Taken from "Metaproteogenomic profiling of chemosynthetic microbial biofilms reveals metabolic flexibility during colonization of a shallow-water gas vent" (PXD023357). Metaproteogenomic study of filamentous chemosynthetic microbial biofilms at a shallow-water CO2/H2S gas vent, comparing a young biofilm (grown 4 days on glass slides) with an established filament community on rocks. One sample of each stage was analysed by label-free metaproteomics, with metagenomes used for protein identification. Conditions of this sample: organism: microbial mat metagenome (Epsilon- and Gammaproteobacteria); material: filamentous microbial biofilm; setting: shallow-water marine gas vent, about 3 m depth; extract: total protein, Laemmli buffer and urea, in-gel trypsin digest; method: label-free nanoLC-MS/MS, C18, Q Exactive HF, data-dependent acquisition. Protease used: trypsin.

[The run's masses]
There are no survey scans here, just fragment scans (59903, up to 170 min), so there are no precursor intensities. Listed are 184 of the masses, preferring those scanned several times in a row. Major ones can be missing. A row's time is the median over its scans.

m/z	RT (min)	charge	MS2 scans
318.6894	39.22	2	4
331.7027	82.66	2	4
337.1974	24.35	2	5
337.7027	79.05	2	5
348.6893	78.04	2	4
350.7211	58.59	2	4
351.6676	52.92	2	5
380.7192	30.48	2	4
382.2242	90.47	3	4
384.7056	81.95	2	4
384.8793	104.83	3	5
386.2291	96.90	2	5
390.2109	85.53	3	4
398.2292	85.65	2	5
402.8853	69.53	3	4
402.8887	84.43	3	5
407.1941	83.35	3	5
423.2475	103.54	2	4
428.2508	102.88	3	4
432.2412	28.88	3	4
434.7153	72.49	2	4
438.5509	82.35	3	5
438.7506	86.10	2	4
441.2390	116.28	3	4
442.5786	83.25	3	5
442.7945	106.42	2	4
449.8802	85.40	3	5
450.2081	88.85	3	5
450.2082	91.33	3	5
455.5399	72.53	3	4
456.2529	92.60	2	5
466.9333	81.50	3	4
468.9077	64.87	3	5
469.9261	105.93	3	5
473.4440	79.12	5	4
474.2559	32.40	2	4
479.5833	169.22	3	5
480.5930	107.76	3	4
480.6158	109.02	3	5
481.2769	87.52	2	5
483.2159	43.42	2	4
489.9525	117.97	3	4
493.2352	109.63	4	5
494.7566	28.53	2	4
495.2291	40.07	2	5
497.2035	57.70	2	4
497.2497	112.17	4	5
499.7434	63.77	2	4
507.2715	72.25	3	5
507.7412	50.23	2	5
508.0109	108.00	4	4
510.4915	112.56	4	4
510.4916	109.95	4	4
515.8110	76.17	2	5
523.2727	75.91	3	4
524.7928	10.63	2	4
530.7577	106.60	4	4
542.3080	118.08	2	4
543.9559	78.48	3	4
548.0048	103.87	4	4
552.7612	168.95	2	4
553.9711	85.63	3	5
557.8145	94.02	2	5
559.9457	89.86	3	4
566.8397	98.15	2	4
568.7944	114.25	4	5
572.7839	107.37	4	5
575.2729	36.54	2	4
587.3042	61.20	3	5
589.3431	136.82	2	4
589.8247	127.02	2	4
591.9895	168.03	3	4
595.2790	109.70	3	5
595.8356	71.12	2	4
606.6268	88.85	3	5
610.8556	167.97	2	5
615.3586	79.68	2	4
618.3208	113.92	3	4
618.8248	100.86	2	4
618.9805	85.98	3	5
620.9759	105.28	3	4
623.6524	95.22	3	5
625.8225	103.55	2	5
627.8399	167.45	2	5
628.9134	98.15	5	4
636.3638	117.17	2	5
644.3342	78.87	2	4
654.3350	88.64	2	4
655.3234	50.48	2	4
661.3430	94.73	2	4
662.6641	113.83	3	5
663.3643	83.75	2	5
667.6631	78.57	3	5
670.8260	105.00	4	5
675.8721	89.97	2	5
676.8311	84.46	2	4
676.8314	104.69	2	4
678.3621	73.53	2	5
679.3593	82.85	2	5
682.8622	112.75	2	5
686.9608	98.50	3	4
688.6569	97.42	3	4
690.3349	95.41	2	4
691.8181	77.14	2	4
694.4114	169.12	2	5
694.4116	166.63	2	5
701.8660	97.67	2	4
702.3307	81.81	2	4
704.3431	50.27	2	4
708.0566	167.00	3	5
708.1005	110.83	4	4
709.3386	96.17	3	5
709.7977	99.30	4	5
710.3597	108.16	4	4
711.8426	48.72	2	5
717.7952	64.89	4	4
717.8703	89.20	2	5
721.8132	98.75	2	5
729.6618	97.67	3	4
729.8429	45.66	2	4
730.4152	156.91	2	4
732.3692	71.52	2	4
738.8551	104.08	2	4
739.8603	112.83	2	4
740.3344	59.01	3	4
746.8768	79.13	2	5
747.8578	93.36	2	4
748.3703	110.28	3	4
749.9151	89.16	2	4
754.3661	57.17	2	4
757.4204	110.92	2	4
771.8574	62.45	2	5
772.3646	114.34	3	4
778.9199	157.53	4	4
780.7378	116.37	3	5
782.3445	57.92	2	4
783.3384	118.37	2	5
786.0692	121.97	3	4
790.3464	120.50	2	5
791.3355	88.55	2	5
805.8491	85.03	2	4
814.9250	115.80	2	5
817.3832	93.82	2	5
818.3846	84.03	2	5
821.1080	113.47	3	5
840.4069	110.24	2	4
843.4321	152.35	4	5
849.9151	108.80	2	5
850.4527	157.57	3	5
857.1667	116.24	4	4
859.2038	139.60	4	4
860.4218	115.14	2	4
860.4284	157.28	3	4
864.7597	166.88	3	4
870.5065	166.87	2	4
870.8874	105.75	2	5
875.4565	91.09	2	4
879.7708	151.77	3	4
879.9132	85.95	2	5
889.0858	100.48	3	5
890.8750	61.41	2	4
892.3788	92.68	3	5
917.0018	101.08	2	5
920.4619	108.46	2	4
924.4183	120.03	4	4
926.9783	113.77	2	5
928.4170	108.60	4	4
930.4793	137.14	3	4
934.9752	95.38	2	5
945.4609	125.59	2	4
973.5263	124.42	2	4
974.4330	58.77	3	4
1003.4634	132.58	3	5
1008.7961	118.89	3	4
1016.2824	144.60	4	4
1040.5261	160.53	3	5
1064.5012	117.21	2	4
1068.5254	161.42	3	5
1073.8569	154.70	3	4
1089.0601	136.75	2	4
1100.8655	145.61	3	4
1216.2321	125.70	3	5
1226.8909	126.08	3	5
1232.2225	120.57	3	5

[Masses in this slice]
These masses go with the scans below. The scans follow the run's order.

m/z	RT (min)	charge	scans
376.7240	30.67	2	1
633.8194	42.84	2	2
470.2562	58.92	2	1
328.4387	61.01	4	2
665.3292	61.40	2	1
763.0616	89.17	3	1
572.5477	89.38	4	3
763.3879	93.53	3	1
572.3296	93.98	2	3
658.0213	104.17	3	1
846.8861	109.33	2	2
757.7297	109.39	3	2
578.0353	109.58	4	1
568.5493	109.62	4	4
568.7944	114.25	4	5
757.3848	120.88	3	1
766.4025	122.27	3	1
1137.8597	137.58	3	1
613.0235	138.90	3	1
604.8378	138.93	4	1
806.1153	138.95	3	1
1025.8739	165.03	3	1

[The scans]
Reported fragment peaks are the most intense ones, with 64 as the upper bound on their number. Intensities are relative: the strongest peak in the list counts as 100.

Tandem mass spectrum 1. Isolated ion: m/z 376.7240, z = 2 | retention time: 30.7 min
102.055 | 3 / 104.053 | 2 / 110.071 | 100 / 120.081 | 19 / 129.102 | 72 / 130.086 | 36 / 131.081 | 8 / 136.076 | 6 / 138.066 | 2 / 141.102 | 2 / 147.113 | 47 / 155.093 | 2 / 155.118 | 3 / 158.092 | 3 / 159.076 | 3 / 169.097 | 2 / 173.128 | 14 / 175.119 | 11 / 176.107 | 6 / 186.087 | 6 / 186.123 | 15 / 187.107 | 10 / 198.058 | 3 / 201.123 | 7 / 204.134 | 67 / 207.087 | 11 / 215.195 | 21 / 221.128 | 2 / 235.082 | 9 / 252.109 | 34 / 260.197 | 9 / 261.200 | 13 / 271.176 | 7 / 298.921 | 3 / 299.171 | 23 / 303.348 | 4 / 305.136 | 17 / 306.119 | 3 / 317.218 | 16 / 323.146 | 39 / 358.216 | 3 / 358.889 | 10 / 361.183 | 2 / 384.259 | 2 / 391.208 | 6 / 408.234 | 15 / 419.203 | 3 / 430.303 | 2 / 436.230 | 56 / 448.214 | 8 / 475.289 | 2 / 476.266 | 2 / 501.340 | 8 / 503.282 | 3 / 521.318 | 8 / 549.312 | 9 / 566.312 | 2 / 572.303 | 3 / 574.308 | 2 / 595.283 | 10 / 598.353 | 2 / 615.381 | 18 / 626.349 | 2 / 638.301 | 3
Proposed peptide: HNALIGK (confidence 95%)
Assigned peaks:
* 110.071 = imm H
* 129.102 = y1-18
* 130.086 = y1-17
* 147.113 = y1
* 158.092 = internal NA-28
* 186.087 = internal NA
* 186.123 = y2-18
* 187.107 = y2-17
* 204.134 = y2
* 235.082 = b2-17
* 252.109 = b2
* 299.171 = internal NAL
* 305.136 = b3-18
* 306.119 = b3-17
* 317.218 = y3
* 323.146 = b3
* 408.234 = a4
* 419.203 = b4-17
* 430.303 = y4
* 436.230 = b4
* 501.340 = y5
* 521.318 = a5
* 549.312 = b5
* 598.353 = y6-17
* 615.381 = y6

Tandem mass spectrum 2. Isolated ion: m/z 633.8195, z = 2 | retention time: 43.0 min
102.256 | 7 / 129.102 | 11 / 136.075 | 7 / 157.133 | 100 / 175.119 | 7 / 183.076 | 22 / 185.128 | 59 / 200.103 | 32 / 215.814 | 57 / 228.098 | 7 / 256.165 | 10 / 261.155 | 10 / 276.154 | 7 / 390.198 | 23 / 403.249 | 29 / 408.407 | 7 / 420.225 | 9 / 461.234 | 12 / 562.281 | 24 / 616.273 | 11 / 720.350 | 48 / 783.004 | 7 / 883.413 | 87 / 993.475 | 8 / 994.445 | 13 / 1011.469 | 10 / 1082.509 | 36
Proposed peptide: AIAQYSATANEK (confidence 99%)
Assigned peaks:
* 129.102 = y1-18
* 136.075 = imm Y
* 157.133 = a2
* 185.128 = b2
* 200.103 = internal AQ
* 256.165 = b3
* 276.154 = y2
* 390.198 = y3
* 461.234 = y4
* 562.281 = y5
* 720.350 = y7
* 883.413 = y8
* 994.445 = y9-17
* 1011.469 = y9
* 1082.509 = y10

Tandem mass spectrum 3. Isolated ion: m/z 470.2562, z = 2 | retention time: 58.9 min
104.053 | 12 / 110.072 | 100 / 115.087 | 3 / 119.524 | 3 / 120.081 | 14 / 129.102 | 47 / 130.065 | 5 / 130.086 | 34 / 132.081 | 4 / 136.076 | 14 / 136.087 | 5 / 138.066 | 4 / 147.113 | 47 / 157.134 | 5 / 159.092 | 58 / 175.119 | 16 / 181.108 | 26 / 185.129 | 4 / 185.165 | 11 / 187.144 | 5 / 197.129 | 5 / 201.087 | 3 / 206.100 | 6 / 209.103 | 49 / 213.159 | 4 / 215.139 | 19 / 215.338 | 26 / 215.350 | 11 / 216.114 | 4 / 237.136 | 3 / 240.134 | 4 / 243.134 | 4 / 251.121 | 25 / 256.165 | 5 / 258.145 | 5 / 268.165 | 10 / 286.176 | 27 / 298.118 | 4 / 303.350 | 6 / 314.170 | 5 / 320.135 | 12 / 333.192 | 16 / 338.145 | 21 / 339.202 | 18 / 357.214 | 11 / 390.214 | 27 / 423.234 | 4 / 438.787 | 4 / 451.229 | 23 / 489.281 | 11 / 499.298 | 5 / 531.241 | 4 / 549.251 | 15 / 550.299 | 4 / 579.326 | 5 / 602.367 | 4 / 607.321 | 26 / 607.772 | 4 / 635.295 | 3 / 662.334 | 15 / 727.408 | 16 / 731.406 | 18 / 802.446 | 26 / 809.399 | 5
Proposed peptide: HAELVGWK (confidence 99%)
Assigned peaks:
* 110.072 = imm H
* 129.102 = y1-18
* 130.086 = y1-17
* 147.113 = y1
* 159.092 = imm W
* 181.108 = a2
* 185.165 = internal LV-28
* 201.087 = internal AE
* 209.103 = b2
* 213.159 = internal LV
* 215.139 = internal EL-28
* 243.134 = internal EL
* 314.170 = internal AEL
* 320.135 = b3-18
* 333.192 = y2
* 338.145 = b3
* 390.214 = y3
* 423.234 = a4
* 451.229 = b4
* 489.281 = y4
* 550.299 = b5
* 579.326 = a6
* 602.367 = y5
* 607.321 = b6
* 731.406 = y6
* 802.446 = y7

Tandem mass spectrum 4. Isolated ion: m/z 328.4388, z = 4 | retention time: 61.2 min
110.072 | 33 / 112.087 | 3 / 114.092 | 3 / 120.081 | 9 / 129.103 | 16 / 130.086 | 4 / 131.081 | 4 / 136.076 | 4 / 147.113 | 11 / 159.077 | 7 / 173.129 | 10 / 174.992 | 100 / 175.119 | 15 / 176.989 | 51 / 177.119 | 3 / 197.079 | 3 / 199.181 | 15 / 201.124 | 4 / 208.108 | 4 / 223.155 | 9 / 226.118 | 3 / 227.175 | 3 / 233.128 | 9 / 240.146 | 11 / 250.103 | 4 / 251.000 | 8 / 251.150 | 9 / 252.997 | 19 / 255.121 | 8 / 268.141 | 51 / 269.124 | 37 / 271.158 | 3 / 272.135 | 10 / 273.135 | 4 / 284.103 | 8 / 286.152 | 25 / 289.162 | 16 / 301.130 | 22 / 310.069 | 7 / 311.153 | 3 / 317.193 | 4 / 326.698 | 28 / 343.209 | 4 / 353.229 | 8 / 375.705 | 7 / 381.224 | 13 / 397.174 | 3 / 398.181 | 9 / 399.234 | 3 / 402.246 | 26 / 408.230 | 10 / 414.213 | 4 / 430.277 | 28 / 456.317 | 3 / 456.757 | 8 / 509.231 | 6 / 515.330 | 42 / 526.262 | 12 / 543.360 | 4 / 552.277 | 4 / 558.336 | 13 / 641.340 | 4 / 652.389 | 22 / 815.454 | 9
Proposed peptide: ERLPYHIINR (confidence 99%)
Assigned peaks:
* 110.072 = imm H
* 112.087 = imm R-17
* 136.076 = imm Y
* 175.119 = y1
* 199.181 = internal II-28
* 223.155 = internal HI-28
* 227.175 = internal II
* 251.150 = internal HI
* 268.141 = b2-18
* 269.124 = b2-17
* 272.135 = y2-17
* 273.135 = internal YH-28
* 286.152 = b2
* 289.162 = y2
* 301.130 = internal YH
* 326.698 = y5^2+
* 381.224 = b3-18
* 398.181 = internal PYH
* 399.234 = b3
* 402.246 = y3
* 408.230 = y6^2+
* 414.213 = internal YHI
* 456.757 = y7^2+
* 515.330 = y4
* 641.340 = b5-18
* 652.389 = y5
* 815.454 = y6

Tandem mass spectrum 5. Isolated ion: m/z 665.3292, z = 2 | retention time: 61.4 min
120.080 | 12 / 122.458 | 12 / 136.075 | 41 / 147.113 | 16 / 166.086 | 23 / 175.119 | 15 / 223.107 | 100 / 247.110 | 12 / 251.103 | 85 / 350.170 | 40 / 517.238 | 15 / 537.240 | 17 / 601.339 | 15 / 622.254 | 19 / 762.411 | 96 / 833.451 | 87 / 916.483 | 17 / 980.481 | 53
Proposed peptide: SYVM[Oxidation]APYQQVK (confidence 99%)
Assigned peaks:
* 136.075 = imm Y
* 147.113 = y1
* 223.107 = a2
* 247.110 = internal VM[Oxidation]
* 251.103 = b2
* 350.170 = b3
* 517.238 = internal PYQQ
* 762.411 = y6
* 833.451 = y7
* 916.483 = y8-64
* 980.481 = y8

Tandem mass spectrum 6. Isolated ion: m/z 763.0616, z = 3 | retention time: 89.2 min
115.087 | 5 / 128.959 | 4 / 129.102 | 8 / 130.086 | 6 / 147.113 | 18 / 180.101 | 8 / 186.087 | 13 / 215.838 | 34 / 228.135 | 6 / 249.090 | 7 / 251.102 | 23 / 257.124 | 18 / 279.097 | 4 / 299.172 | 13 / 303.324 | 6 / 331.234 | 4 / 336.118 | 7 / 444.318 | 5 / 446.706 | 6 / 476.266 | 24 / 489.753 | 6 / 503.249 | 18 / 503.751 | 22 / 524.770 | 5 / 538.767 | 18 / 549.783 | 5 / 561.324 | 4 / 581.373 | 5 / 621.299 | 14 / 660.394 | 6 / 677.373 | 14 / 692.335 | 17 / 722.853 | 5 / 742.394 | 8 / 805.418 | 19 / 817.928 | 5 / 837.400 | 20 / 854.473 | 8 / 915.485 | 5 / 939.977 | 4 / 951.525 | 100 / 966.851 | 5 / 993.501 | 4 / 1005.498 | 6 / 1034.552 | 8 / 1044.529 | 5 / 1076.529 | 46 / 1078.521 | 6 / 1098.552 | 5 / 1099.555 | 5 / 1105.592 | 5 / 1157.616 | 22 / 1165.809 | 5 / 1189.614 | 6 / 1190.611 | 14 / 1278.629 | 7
Proposed peptide: INAVAHAC[Carbamidomethyl]PAALM[Oxidation]PGSEHLALK (confidence 99%)
Assigned peaks:
* 129.102 = y1-18
* 130.086 = y1-17
* 147.113 = y1
* 186.087 = internal NA
* 228.135 = b2
* 299.172 = b3
* 331.234 = y3
* 444.318 = y4
* 476.266 = y9^2+
* 503.249 = b10^2+
* 503.751 = b10^2+ 13C
* 538.767 = b11^2+
* 549.783 = y10^2+
* 581.373 = y5
* 621.299 = internal PGSEHL
* 677.373 = b7
* 837.400 = b8
* 854.473 = y8
* 951.525 = y9
* 1005.498 = b10
* 1076.529 = b11
* 1098.552 = y10
* 1099.555 = y10 13C
* 1189.614 = b12

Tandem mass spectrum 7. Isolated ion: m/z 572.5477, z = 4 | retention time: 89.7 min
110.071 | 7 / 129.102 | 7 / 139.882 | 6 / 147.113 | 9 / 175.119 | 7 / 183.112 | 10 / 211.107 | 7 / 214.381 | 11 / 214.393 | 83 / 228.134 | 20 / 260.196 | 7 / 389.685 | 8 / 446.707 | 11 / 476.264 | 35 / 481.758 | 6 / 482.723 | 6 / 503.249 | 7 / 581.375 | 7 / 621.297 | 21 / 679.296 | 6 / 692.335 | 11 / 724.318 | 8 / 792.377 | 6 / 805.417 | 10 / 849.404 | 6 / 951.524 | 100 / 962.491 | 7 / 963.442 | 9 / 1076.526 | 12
Same neutral mass as scan 6, at another charge. Shared peaks include that scan's b2, b10^2+, b11, y1, y5, y9 and y9^2+.
Proposed peptide: INAVAHAC[Carbamidomethyl]PAALM[Oxidation]PGSEHLALK (confidence 90%)
Assigned peaks:
* 110.071 = imm H
* 129.102 = y1-18
* 147.113 = y1
* 211.107 = b2-17
* 228.134 = b2
* 260.196 = y2
* 476.264 = y9^2+
* 503.249 = b10^2+
* 581.375 = y5
* 621.297 = internal PGSEHL
* 951.524 = y9
* 1076.526 = b11

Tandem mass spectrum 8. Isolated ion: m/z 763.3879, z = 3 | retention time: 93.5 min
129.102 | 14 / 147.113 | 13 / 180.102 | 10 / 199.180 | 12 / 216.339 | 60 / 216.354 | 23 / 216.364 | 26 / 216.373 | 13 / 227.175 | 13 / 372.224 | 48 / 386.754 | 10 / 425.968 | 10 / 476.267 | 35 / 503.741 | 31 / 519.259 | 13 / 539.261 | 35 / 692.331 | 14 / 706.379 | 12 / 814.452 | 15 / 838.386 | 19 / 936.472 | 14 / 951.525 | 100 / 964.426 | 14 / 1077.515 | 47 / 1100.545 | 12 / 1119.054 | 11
Relative to scan 6, the neutral mass is about 0.98 Da heavier. Shared peaks include that scan's y1, y9 and y9^2+. Moved by the same mass, divided by the ion's charge: scan 6's b8 to 838.386, b10^2+ to 503.741, b11 to 1077.515, b11^2+ to 539.261.
Proposed peptide: IN[Deamidated]AVAHAC[Carbamidomethyl]PAALM[Oxidation]PGSEHLALK (confidence 55%)
Assigned peaks:
* 129.102 = y1-18
* 147.113 = y1
* 476.267 = y9^2+
* 503.741 = b10^2+
* 539.261 = b11^2+
* 838.386 = b8
* 936.472 = y18-18^2+
* 951.525 = y9
* 1077.515 = b11

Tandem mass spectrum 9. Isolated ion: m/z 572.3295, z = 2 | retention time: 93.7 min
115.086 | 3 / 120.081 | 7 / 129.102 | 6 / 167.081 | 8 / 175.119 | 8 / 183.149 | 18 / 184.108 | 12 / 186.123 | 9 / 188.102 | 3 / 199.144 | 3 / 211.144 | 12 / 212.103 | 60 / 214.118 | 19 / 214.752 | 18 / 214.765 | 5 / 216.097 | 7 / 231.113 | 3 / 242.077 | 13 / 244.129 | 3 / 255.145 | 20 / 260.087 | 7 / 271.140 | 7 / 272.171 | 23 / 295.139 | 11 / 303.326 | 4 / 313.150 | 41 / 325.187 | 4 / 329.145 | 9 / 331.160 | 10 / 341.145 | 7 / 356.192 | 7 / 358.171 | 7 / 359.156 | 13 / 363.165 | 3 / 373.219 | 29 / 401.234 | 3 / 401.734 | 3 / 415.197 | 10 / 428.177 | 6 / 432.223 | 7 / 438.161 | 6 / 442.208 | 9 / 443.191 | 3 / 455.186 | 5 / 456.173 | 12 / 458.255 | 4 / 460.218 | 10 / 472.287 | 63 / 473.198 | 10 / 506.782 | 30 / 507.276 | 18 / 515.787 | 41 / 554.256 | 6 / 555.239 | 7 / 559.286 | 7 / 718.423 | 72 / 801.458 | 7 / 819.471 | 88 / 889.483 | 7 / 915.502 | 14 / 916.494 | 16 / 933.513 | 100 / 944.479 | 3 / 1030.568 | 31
Proposed peptide: IPNTFVVTPR (confidence 99%)
Assigned peaks:
* 120.081 = imm F
* 175.119 = y1
* 183.149 = a2
* 184.108 = internal PN-28
* 188.102 = internal NT-28
* 199.144 = internal VV
* 211.144 = b2
* 212.103 = internal PN
* 216.097 = internal NT
* 255.145 = y2-17
* 272.171 = y2
* 295.139 = internal PNT-18
* 313.150 = internal PNT
* 325.187 = b3
* 356.192 = y3-17
* 363.165 = internal NTF
* 373.219 = y3
* 401.234 = y7-18^2+
* 401.734 = y7-18^2+ 13C
* 458.255 = y8-18^2+
* 460.218 = internal PNTF
* 472.287 = y4
* 506.782 = y9-18^2+
* 507.276 = y9-17^2+
* 515.787 = y9^2+
* 559.286 = internal PNTFV
* 718.423 = y6
* 801.458 = y7-18
* 819.471 = y7
* 915.502 = y8-18
* 916.494 = y8-17
* 933.513 = y8
* 1030.568 = y9

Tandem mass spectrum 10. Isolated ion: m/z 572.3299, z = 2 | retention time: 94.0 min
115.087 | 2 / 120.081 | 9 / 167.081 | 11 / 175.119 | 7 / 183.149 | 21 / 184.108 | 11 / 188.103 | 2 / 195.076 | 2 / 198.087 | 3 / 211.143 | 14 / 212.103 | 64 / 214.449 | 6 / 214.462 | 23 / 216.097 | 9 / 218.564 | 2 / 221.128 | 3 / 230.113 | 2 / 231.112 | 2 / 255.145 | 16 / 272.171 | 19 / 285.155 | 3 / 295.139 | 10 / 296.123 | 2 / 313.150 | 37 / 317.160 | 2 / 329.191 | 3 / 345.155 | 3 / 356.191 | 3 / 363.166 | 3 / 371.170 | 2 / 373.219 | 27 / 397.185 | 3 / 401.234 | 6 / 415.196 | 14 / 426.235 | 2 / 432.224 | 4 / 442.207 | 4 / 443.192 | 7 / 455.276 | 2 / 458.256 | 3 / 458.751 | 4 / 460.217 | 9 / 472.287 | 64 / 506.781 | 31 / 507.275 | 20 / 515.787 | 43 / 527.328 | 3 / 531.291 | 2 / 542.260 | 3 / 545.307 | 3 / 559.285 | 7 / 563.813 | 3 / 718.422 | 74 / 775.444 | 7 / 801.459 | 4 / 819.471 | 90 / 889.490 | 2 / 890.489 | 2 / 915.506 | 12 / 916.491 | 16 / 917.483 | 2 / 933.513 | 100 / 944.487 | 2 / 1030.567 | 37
The same precursor as scan 9 and at about the same time. The peaks in common include that scan's y2, y3, y4, y6, y7, y8, y9 and y9^2+.
Proposed peptide: IPNTFVVTPR (confidence 99%)
Assigned peaks:
* 120.081 = imm F
* 175.119 = y1
* 183.149 = a2
* 184.108 = internal PN-28
* 188.103 = internal NT-28
* 198.087 = internal NT-18
* 211.143 = b2
* 212.103 = internal PN
* 216.097 = internal NT
* 255.145 = y2-17
* 272.171 = y2
* 295.139 = internal PNT-18
* 313.150 = internal PNT
* 345.155 = internal NTF-18
* 356.191 = y3-17
* 363.166 = internal NTF
* 373.219 = y3
* 401.234 = y7-18^2+
* 426.235 = b4
* 458.256 = y8-18^2+
* 458.751 = y8-17^2+
* 460.217 = internal PNTF
* 472.287 = y4
* 506.781 = y9-18^2+
* 507.275 = y9-17^2+
* 515.787 = y9^2+
* 559.285 = internal PNTFV
* 563.813 = precursor-17^2+
* 718.422 = y6
* 801.459 = y7-18
* 819.471 = y7
* 915.506 = y8-18
* 916.491 = y8-17
* 933.513 = y8
* 1030.567 = y9

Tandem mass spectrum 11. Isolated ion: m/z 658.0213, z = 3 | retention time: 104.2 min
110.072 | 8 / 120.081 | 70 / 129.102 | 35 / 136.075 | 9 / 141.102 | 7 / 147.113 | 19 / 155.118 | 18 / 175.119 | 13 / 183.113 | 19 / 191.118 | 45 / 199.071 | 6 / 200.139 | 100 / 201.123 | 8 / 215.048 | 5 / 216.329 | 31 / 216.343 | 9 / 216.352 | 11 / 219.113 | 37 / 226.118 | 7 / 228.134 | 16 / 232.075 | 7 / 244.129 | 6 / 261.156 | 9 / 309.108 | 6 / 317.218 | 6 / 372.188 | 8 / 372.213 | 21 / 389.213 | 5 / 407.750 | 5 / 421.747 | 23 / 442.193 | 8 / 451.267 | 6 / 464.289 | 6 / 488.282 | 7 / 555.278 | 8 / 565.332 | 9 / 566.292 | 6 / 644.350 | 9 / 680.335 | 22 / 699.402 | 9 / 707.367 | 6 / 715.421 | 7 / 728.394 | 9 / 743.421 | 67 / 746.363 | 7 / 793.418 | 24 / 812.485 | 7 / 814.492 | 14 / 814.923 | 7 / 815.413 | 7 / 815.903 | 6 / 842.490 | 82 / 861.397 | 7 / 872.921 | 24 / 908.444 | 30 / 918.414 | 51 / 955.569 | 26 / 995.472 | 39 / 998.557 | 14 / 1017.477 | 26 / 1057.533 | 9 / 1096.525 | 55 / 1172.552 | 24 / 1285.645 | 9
Proposed peptide: QRVPYVVIVGDEEVQNK (confidence 99%)
Assigned peaks:
* 129.102 = y1-18
* 136.075 = imm Y
* 147.113 = y1
* 244.129 = y2-17
* 261.156 = y2
* 372.188 = y3-17
* 372.213 = b6^2+
* 389.213 = y3
* 421.747 = b7^2+
* 488.282 = y4
* 644.350 = b5
* 715.421 = a6
* 743.421 = b6
* 746.363 = y6
* 814.492 = a7
* 842.490 = b7
* 861.397 = y7
* 918.414 = y8
* 955.569 = b8
* 1017.477 = y9

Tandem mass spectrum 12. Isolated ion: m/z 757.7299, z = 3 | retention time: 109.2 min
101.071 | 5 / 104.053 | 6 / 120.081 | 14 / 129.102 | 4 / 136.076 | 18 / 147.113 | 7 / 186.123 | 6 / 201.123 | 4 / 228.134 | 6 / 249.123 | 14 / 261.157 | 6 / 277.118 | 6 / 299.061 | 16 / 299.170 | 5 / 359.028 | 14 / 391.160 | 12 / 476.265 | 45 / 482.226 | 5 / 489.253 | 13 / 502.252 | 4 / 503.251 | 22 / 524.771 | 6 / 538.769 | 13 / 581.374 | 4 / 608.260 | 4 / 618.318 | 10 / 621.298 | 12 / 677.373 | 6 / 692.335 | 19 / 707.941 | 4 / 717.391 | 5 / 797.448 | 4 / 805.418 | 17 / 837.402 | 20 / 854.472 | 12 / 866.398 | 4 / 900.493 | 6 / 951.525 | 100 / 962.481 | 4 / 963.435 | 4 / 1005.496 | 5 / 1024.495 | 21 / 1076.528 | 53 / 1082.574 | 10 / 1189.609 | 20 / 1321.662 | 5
Relative to scan 7, the neutral mass is about 15.99 Da lighter. Shared peaks include scan 7's b2, b10^2+, b11, y1, y5, y9 and y9^2+.
Proposed peptide: INAVAHAC[Carbamidomethyl]PAALMPGSEHLALK (confidence 99%)
Assigned peaks:
* 104.053 = imm M
* 129.102 = y1-18
* 147.113 = y1
* 228.134 = b2
* 299.170 = b3
* 476.265 = y9^2+
* 503.251 = b10^2+
* 538.769 = b11^2+
* 581.374 = y5
* 621.298 = internal PGSEHL
* 677.373 = b7
* 797.448 = y7
* 837.402 = b8
* 854.472 = y8
* 951.525 = y9
* 1005.496 = b10
* 1076.528 = b11
* 1082.574 = y10
* 1189.609 = b12

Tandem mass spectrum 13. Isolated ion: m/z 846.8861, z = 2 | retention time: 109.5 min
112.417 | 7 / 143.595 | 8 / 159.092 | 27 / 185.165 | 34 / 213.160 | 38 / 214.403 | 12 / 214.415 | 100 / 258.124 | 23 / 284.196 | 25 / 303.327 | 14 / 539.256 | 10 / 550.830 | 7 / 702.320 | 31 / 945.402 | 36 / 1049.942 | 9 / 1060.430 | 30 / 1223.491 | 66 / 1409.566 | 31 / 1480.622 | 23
Proposed peptide: LVAWYDNEYGYSGR (confidence 99%)
Assigned peaks:
* 159.092 = imm W
* 185.165 = a2
* 213.160 = b2
* 258.124 = internal AW
* 284.196 = b3
* 539.256 = y5
* 702.320 = y6
* 945.402 = y8
* 1060.430 = y9
* 1223.491 = y10
* 1409.566 = y11
* 1480.622 = y12

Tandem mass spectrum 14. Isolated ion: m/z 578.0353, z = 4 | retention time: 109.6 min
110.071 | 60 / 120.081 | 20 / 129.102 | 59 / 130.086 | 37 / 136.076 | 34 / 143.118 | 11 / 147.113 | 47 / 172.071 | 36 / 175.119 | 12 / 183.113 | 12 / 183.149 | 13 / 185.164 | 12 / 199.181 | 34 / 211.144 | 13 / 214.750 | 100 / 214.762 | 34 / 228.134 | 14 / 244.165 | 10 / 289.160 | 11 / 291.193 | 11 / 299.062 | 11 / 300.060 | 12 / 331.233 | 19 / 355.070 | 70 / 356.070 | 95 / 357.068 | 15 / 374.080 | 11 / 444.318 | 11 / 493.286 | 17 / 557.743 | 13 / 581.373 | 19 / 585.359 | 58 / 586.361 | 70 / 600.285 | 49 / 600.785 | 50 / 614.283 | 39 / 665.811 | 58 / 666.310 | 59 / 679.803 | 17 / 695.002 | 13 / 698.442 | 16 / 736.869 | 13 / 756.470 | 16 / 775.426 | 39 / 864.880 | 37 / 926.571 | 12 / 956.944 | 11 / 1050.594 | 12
Proposed peptide: no reliable match

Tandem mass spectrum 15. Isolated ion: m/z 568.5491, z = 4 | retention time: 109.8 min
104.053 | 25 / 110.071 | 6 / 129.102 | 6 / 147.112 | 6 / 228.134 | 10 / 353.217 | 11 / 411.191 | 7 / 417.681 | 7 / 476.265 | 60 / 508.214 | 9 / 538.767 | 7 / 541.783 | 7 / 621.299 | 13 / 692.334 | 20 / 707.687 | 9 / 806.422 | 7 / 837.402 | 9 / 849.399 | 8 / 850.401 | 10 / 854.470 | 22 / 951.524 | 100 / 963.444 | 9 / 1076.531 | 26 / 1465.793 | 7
The same neutral mass as scan 12, at another charge. Recurring here: that scan's b2, b8, b11, b11^2+, y1, y8, y9 and y9^2+.
Proposed peptide: INAVAHAC[Carbamidomethyl]PAALMPGSEHLALK (confidence 90%)
Assigned peaks:
* 104.053 = imm M
* 110.071 = imm H
* 129.102 = y1-18
* 147.112 = y1
* 228.134 = b2
* 353.217 = internal PAAL
* 476.265 = y9^2+
* 508.214 = internal PGSEH
* 538.767 = b11^2+
* 541.783 = y10^2+
* 621.299 = internal PGSEHL
* 837.402 = b8
* 854.470 = y8
* 951.524 = y9
* 1076.531 = b11

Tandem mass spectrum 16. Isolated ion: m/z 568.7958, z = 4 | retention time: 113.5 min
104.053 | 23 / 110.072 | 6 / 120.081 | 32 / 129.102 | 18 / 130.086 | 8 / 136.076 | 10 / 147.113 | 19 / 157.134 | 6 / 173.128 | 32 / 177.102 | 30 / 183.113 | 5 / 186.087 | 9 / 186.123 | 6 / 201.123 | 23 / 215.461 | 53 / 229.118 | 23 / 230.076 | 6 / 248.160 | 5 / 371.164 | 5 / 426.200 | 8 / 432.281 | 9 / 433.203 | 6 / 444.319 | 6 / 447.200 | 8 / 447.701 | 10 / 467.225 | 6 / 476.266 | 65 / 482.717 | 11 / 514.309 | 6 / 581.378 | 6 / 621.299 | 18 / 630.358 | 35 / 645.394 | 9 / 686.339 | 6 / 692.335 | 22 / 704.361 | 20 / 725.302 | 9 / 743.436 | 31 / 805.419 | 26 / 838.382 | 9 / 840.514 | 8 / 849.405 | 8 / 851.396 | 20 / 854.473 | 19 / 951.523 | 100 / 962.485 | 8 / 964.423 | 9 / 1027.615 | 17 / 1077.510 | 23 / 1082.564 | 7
Compared with scan 12, this peptide measures about 0.99 Da heavier. Shared peaks include that scan's y1, y5, y8, y9, y9^2+ and y10. Shifted by that mass: that scan's b2 to 229.118, b8 to 838.382, b11 to 1077.510.
Proposed peptide: IN[Deamidated]AVAHAC[Carbamidomethyl]PAALMPGSEHLALK (confidence 90%)
Assigned peaks:
* 104.053 = imm M
* 110.072 = imm H
* 129.102 = y1-18
* 130.086 = y1-17
* 147.113 = y1
* 201.123 = a2
* 229.118 = b2
* 444.319 = y4
* 467.225 = internal SEHL
* 476.266 = y9^2+
* 581.378 = y5
* 621.299 = internal PGSEHL
* 838.382 = b8
* 854.473 = y8
* 951.523 = y9
* 1077.510 = b11
* 1082.564 = y10

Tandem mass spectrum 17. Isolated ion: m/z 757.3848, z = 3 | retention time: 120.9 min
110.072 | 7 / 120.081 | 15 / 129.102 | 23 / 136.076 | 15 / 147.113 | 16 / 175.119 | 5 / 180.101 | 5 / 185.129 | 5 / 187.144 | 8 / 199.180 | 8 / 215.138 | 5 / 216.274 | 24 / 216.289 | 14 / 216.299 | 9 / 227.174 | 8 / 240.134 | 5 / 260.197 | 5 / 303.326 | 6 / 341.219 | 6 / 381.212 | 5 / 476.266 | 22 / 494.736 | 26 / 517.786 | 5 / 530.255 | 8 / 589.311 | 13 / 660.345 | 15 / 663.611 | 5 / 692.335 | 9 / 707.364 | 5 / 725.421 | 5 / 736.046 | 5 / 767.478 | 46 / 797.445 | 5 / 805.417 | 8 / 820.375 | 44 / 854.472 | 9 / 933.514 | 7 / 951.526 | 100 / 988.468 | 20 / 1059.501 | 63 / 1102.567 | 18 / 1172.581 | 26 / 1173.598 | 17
Compared with scan 7, this peptide measures about 17.03 Da lighter. Recurring here: scan 7's y1, y2, y9 and y9^2+. Moved by the same mass, divided by the ion's charge: scan 7's b10^2+ to 494.736, b11 to 1059.501.
Proposed peptide: IN[Ammonia-loss]AVAHAC[Carbamidomethyl]PAALM[Oxidation]PGSEHLALK (confidence 70%)
Assigned peaks:
* 110.072 = imm H
* 129.102 = y1-18
* 147.113 = y1
* 185.129 = internal AL
* 240.134 = internal PAA
* 260.197 = y2
* 381.212 = b4
* 476.266 = y9^2+
* 494.736 = b10^2+
* 530.255 = b11^2+
* 589.311 = b6
* 660.345 = b7
* 736.046 = precursor-64^3+
* 797.445 = y7
* 820.375 = b8
* 854.472 = y8
* 933.514 = y9-18
* 951.526 = y9
* 988.468 = b10
* 1059.501 = b11
* 1172.581 = b12

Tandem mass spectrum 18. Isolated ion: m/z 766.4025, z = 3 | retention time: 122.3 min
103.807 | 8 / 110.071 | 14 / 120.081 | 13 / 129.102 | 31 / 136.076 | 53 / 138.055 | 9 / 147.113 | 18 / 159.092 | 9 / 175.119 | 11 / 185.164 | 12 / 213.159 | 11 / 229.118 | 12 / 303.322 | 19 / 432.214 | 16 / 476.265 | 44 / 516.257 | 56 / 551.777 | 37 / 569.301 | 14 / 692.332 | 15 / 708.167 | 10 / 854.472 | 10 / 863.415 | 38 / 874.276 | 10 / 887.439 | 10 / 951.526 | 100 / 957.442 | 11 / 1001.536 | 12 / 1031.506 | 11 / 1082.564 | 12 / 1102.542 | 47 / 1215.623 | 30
Proposed peptide: not identified

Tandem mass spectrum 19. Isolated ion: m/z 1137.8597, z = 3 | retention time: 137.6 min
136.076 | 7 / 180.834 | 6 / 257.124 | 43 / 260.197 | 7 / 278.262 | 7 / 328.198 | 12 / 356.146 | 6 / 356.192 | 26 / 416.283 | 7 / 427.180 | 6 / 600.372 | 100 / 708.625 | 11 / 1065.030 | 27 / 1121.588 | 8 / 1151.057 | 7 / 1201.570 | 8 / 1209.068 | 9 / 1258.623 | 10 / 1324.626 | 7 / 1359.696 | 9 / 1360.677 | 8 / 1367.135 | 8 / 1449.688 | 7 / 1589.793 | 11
Proposed peptide: no peptide assigned

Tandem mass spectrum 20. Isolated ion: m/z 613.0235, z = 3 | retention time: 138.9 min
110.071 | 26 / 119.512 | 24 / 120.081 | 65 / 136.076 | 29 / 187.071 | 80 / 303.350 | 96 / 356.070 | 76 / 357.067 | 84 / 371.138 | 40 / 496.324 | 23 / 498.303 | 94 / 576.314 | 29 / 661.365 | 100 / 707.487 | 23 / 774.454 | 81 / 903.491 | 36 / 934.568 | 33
Proposed peptide: RLLDYLEPDLIHVLK (confidence 90%)
Assigned peaks:
* 110.071 = imm H
* 136.076 = imm Y
* 496.324 = y4
* 498.303 = b4
* 576.314 = internal PDLIH
* 661.365 = b5
* 774.454 = b6
* 903.491 = b7
* 934.568 = y8

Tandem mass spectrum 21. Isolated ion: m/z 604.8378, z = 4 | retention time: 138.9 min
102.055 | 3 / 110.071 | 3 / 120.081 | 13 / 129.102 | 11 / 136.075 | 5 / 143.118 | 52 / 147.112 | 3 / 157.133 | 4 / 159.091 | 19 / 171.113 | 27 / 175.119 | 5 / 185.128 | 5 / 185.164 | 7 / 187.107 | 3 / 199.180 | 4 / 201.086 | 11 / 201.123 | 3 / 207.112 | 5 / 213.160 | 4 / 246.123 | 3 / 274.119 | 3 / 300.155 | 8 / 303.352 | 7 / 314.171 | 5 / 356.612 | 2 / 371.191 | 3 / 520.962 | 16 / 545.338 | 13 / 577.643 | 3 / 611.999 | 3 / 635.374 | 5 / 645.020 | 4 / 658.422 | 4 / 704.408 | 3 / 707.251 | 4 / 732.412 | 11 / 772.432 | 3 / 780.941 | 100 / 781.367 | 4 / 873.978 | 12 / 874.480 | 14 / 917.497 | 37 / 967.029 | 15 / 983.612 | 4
Proposed peptide: GLEAIVSWPGHRVPC[Carbamidomethyl]VLGVLTR (confidence 99%)
Assigned peaks:
* 102.055 = imm E
* 110.071 = imm H
* 143.118 = a2
* 157.133 = internal AI-28
* 159.091 = imm W
* 171.113 = b2
* 175.119 = y1
* 185.128 = internal AI
* 185.164 = internal IV-28
* 187.107 = internal VS
* 201.086 = internal EA
* 213.160 = internal IV
* 246.123 = internal SW-28
* 274.119 = internal SW
* 300.155 = b3
* 314.171 = internal LEA
* 371.191 = b4
* 520.962 = y14^3+
* 545.338 = y5
* 611.999 = y16^3+
* 635.374 = y11^2+
* 645.020 = y17^3+
* 658.422 = y6
* 732.412 = y13^2+
* 772.432 = y14-17^2+
* 780.941 = y14^2+
* 873.978 = y15^2+
* 874.480 = y15^2+ 13C
* 917.497 = y16^2+
* 967.029 = y17^2+

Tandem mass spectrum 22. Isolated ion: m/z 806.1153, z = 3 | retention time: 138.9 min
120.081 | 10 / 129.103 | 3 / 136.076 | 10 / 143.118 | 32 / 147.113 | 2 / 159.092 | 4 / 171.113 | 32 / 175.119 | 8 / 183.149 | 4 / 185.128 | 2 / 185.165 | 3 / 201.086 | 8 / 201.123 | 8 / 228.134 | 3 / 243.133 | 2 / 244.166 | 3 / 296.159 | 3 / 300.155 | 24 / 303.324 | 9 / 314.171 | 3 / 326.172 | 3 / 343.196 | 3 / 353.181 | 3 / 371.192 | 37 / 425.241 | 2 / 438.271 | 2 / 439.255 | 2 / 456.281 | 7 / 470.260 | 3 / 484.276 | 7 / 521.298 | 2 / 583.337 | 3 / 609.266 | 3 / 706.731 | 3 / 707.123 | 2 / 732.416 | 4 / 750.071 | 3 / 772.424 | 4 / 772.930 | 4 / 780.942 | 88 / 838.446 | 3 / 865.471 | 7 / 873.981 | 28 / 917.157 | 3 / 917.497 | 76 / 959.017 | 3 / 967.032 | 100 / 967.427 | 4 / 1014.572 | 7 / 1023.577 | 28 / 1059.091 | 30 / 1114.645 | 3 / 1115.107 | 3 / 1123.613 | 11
Same neutral mass as scan 21, in a different charge state and at about the same time. Recurring here: scan 21's b3, b4, y1, y13^2+, y14^2+, y15^2+, y16^2+ and y17^2+.
Proposed peptide: GLEAIVSWPGHRVPC[Carbamidomethyl]VLGVLTR (confidence 90%)
Assigned peaks:
* 143.118 = a2
* 159.092 = imm W
* 171.113 = b2
* 175.119 = y1
* 185.128 = internal AI
* 201.086 = internal EA
* 243.133 = internal LE
* 296.159 = internal LEA-18
* 300.155 = b3
* 314.171 = internal LEA
* 343.196 = a4
* 353.181 = b4-18
* 371.192 = b4
* 456.281 = a5
* 484.276 = b5
* 732.416 = y13^2+
* 772.424 = y14-17^2+
* 772.930 = y14-17^2+ 13C
* 780.942 = y14^2+
* 838.446 = b8-18
* 865.471 = y15-17^2+
* 873.981 = y15^2+
* 917.497 = y16^2+
* 967.032 = y17^2+
* 1014.572 = y9
* 1023.577 = y18^2+
* 1059.091 = y19^2+
* 1115.107 = y20-17^2+
* 1123.613 = y20^2+

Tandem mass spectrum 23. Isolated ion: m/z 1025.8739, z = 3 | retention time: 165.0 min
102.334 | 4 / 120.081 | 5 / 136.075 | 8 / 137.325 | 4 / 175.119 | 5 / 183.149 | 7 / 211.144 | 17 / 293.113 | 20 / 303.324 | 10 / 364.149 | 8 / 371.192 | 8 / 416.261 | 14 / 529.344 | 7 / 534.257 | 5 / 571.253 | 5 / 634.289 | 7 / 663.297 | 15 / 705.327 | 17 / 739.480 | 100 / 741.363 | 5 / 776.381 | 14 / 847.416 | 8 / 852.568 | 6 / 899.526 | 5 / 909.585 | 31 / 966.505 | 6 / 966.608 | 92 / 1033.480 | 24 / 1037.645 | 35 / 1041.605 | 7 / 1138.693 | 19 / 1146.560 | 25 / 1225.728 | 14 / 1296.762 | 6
Proposed peptide: none found

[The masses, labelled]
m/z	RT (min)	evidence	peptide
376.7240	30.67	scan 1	HNALIGK
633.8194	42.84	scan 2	AIAQYSATANEK
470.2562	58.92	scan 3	HAELVGWK
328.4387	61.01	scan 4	ERLPYHIINR
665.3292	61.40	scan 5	SYVM[Oxidation]APYQQVK
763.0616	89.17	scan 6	INAVAHAC[Carbamidomethyl]PAALM[Oxidation]PGSEHLALK
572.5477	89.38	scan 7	INAVAHAC[Carbamidomethyl]PAALM[Oxidation]PGSEHLALK
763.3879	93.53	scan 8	IN[Deamidated]AVAHAC[Carbamidomethyl]PAALM[Oxidation]PGSEHLALK (uncertain)
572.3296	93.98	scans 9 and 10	IPNTFVVTPR
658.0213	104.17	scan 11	QRVPYVVIVGDEEVQNK
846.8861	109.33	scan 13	LVAWYDNEYGYSGR
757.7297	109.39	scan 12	INAVAHAC[Carbamidomethyl]PAALMPGSEHLALK
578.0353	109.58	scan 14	unknown
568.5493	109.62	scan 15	INAVAHAC[Carbamidomethyl]PAALMPGSEHLALK
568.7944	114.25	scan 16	IN[Deamidated]AVAHAC[Carbamidomethyl]PAALMPGSEHLALK
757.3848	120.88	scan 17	IN[Ammonia-loss]AVAHAC[Carbamidomethyl]PAALM[Oxidation]PGSEHLALK (uncertain)
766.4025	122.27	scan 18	unknown
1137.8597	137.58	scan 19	unknown
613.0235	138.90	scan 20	RLLDYLEPDLIHVLK
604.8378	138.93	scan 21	GLEAIVSWPGHRVPC[Carbamidomethyl]VLGVLTR
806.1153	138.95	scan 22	GLEAIVSWPGHRVPC[Carbamidomethyl]VLGVLTR
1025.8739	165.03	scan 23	unknown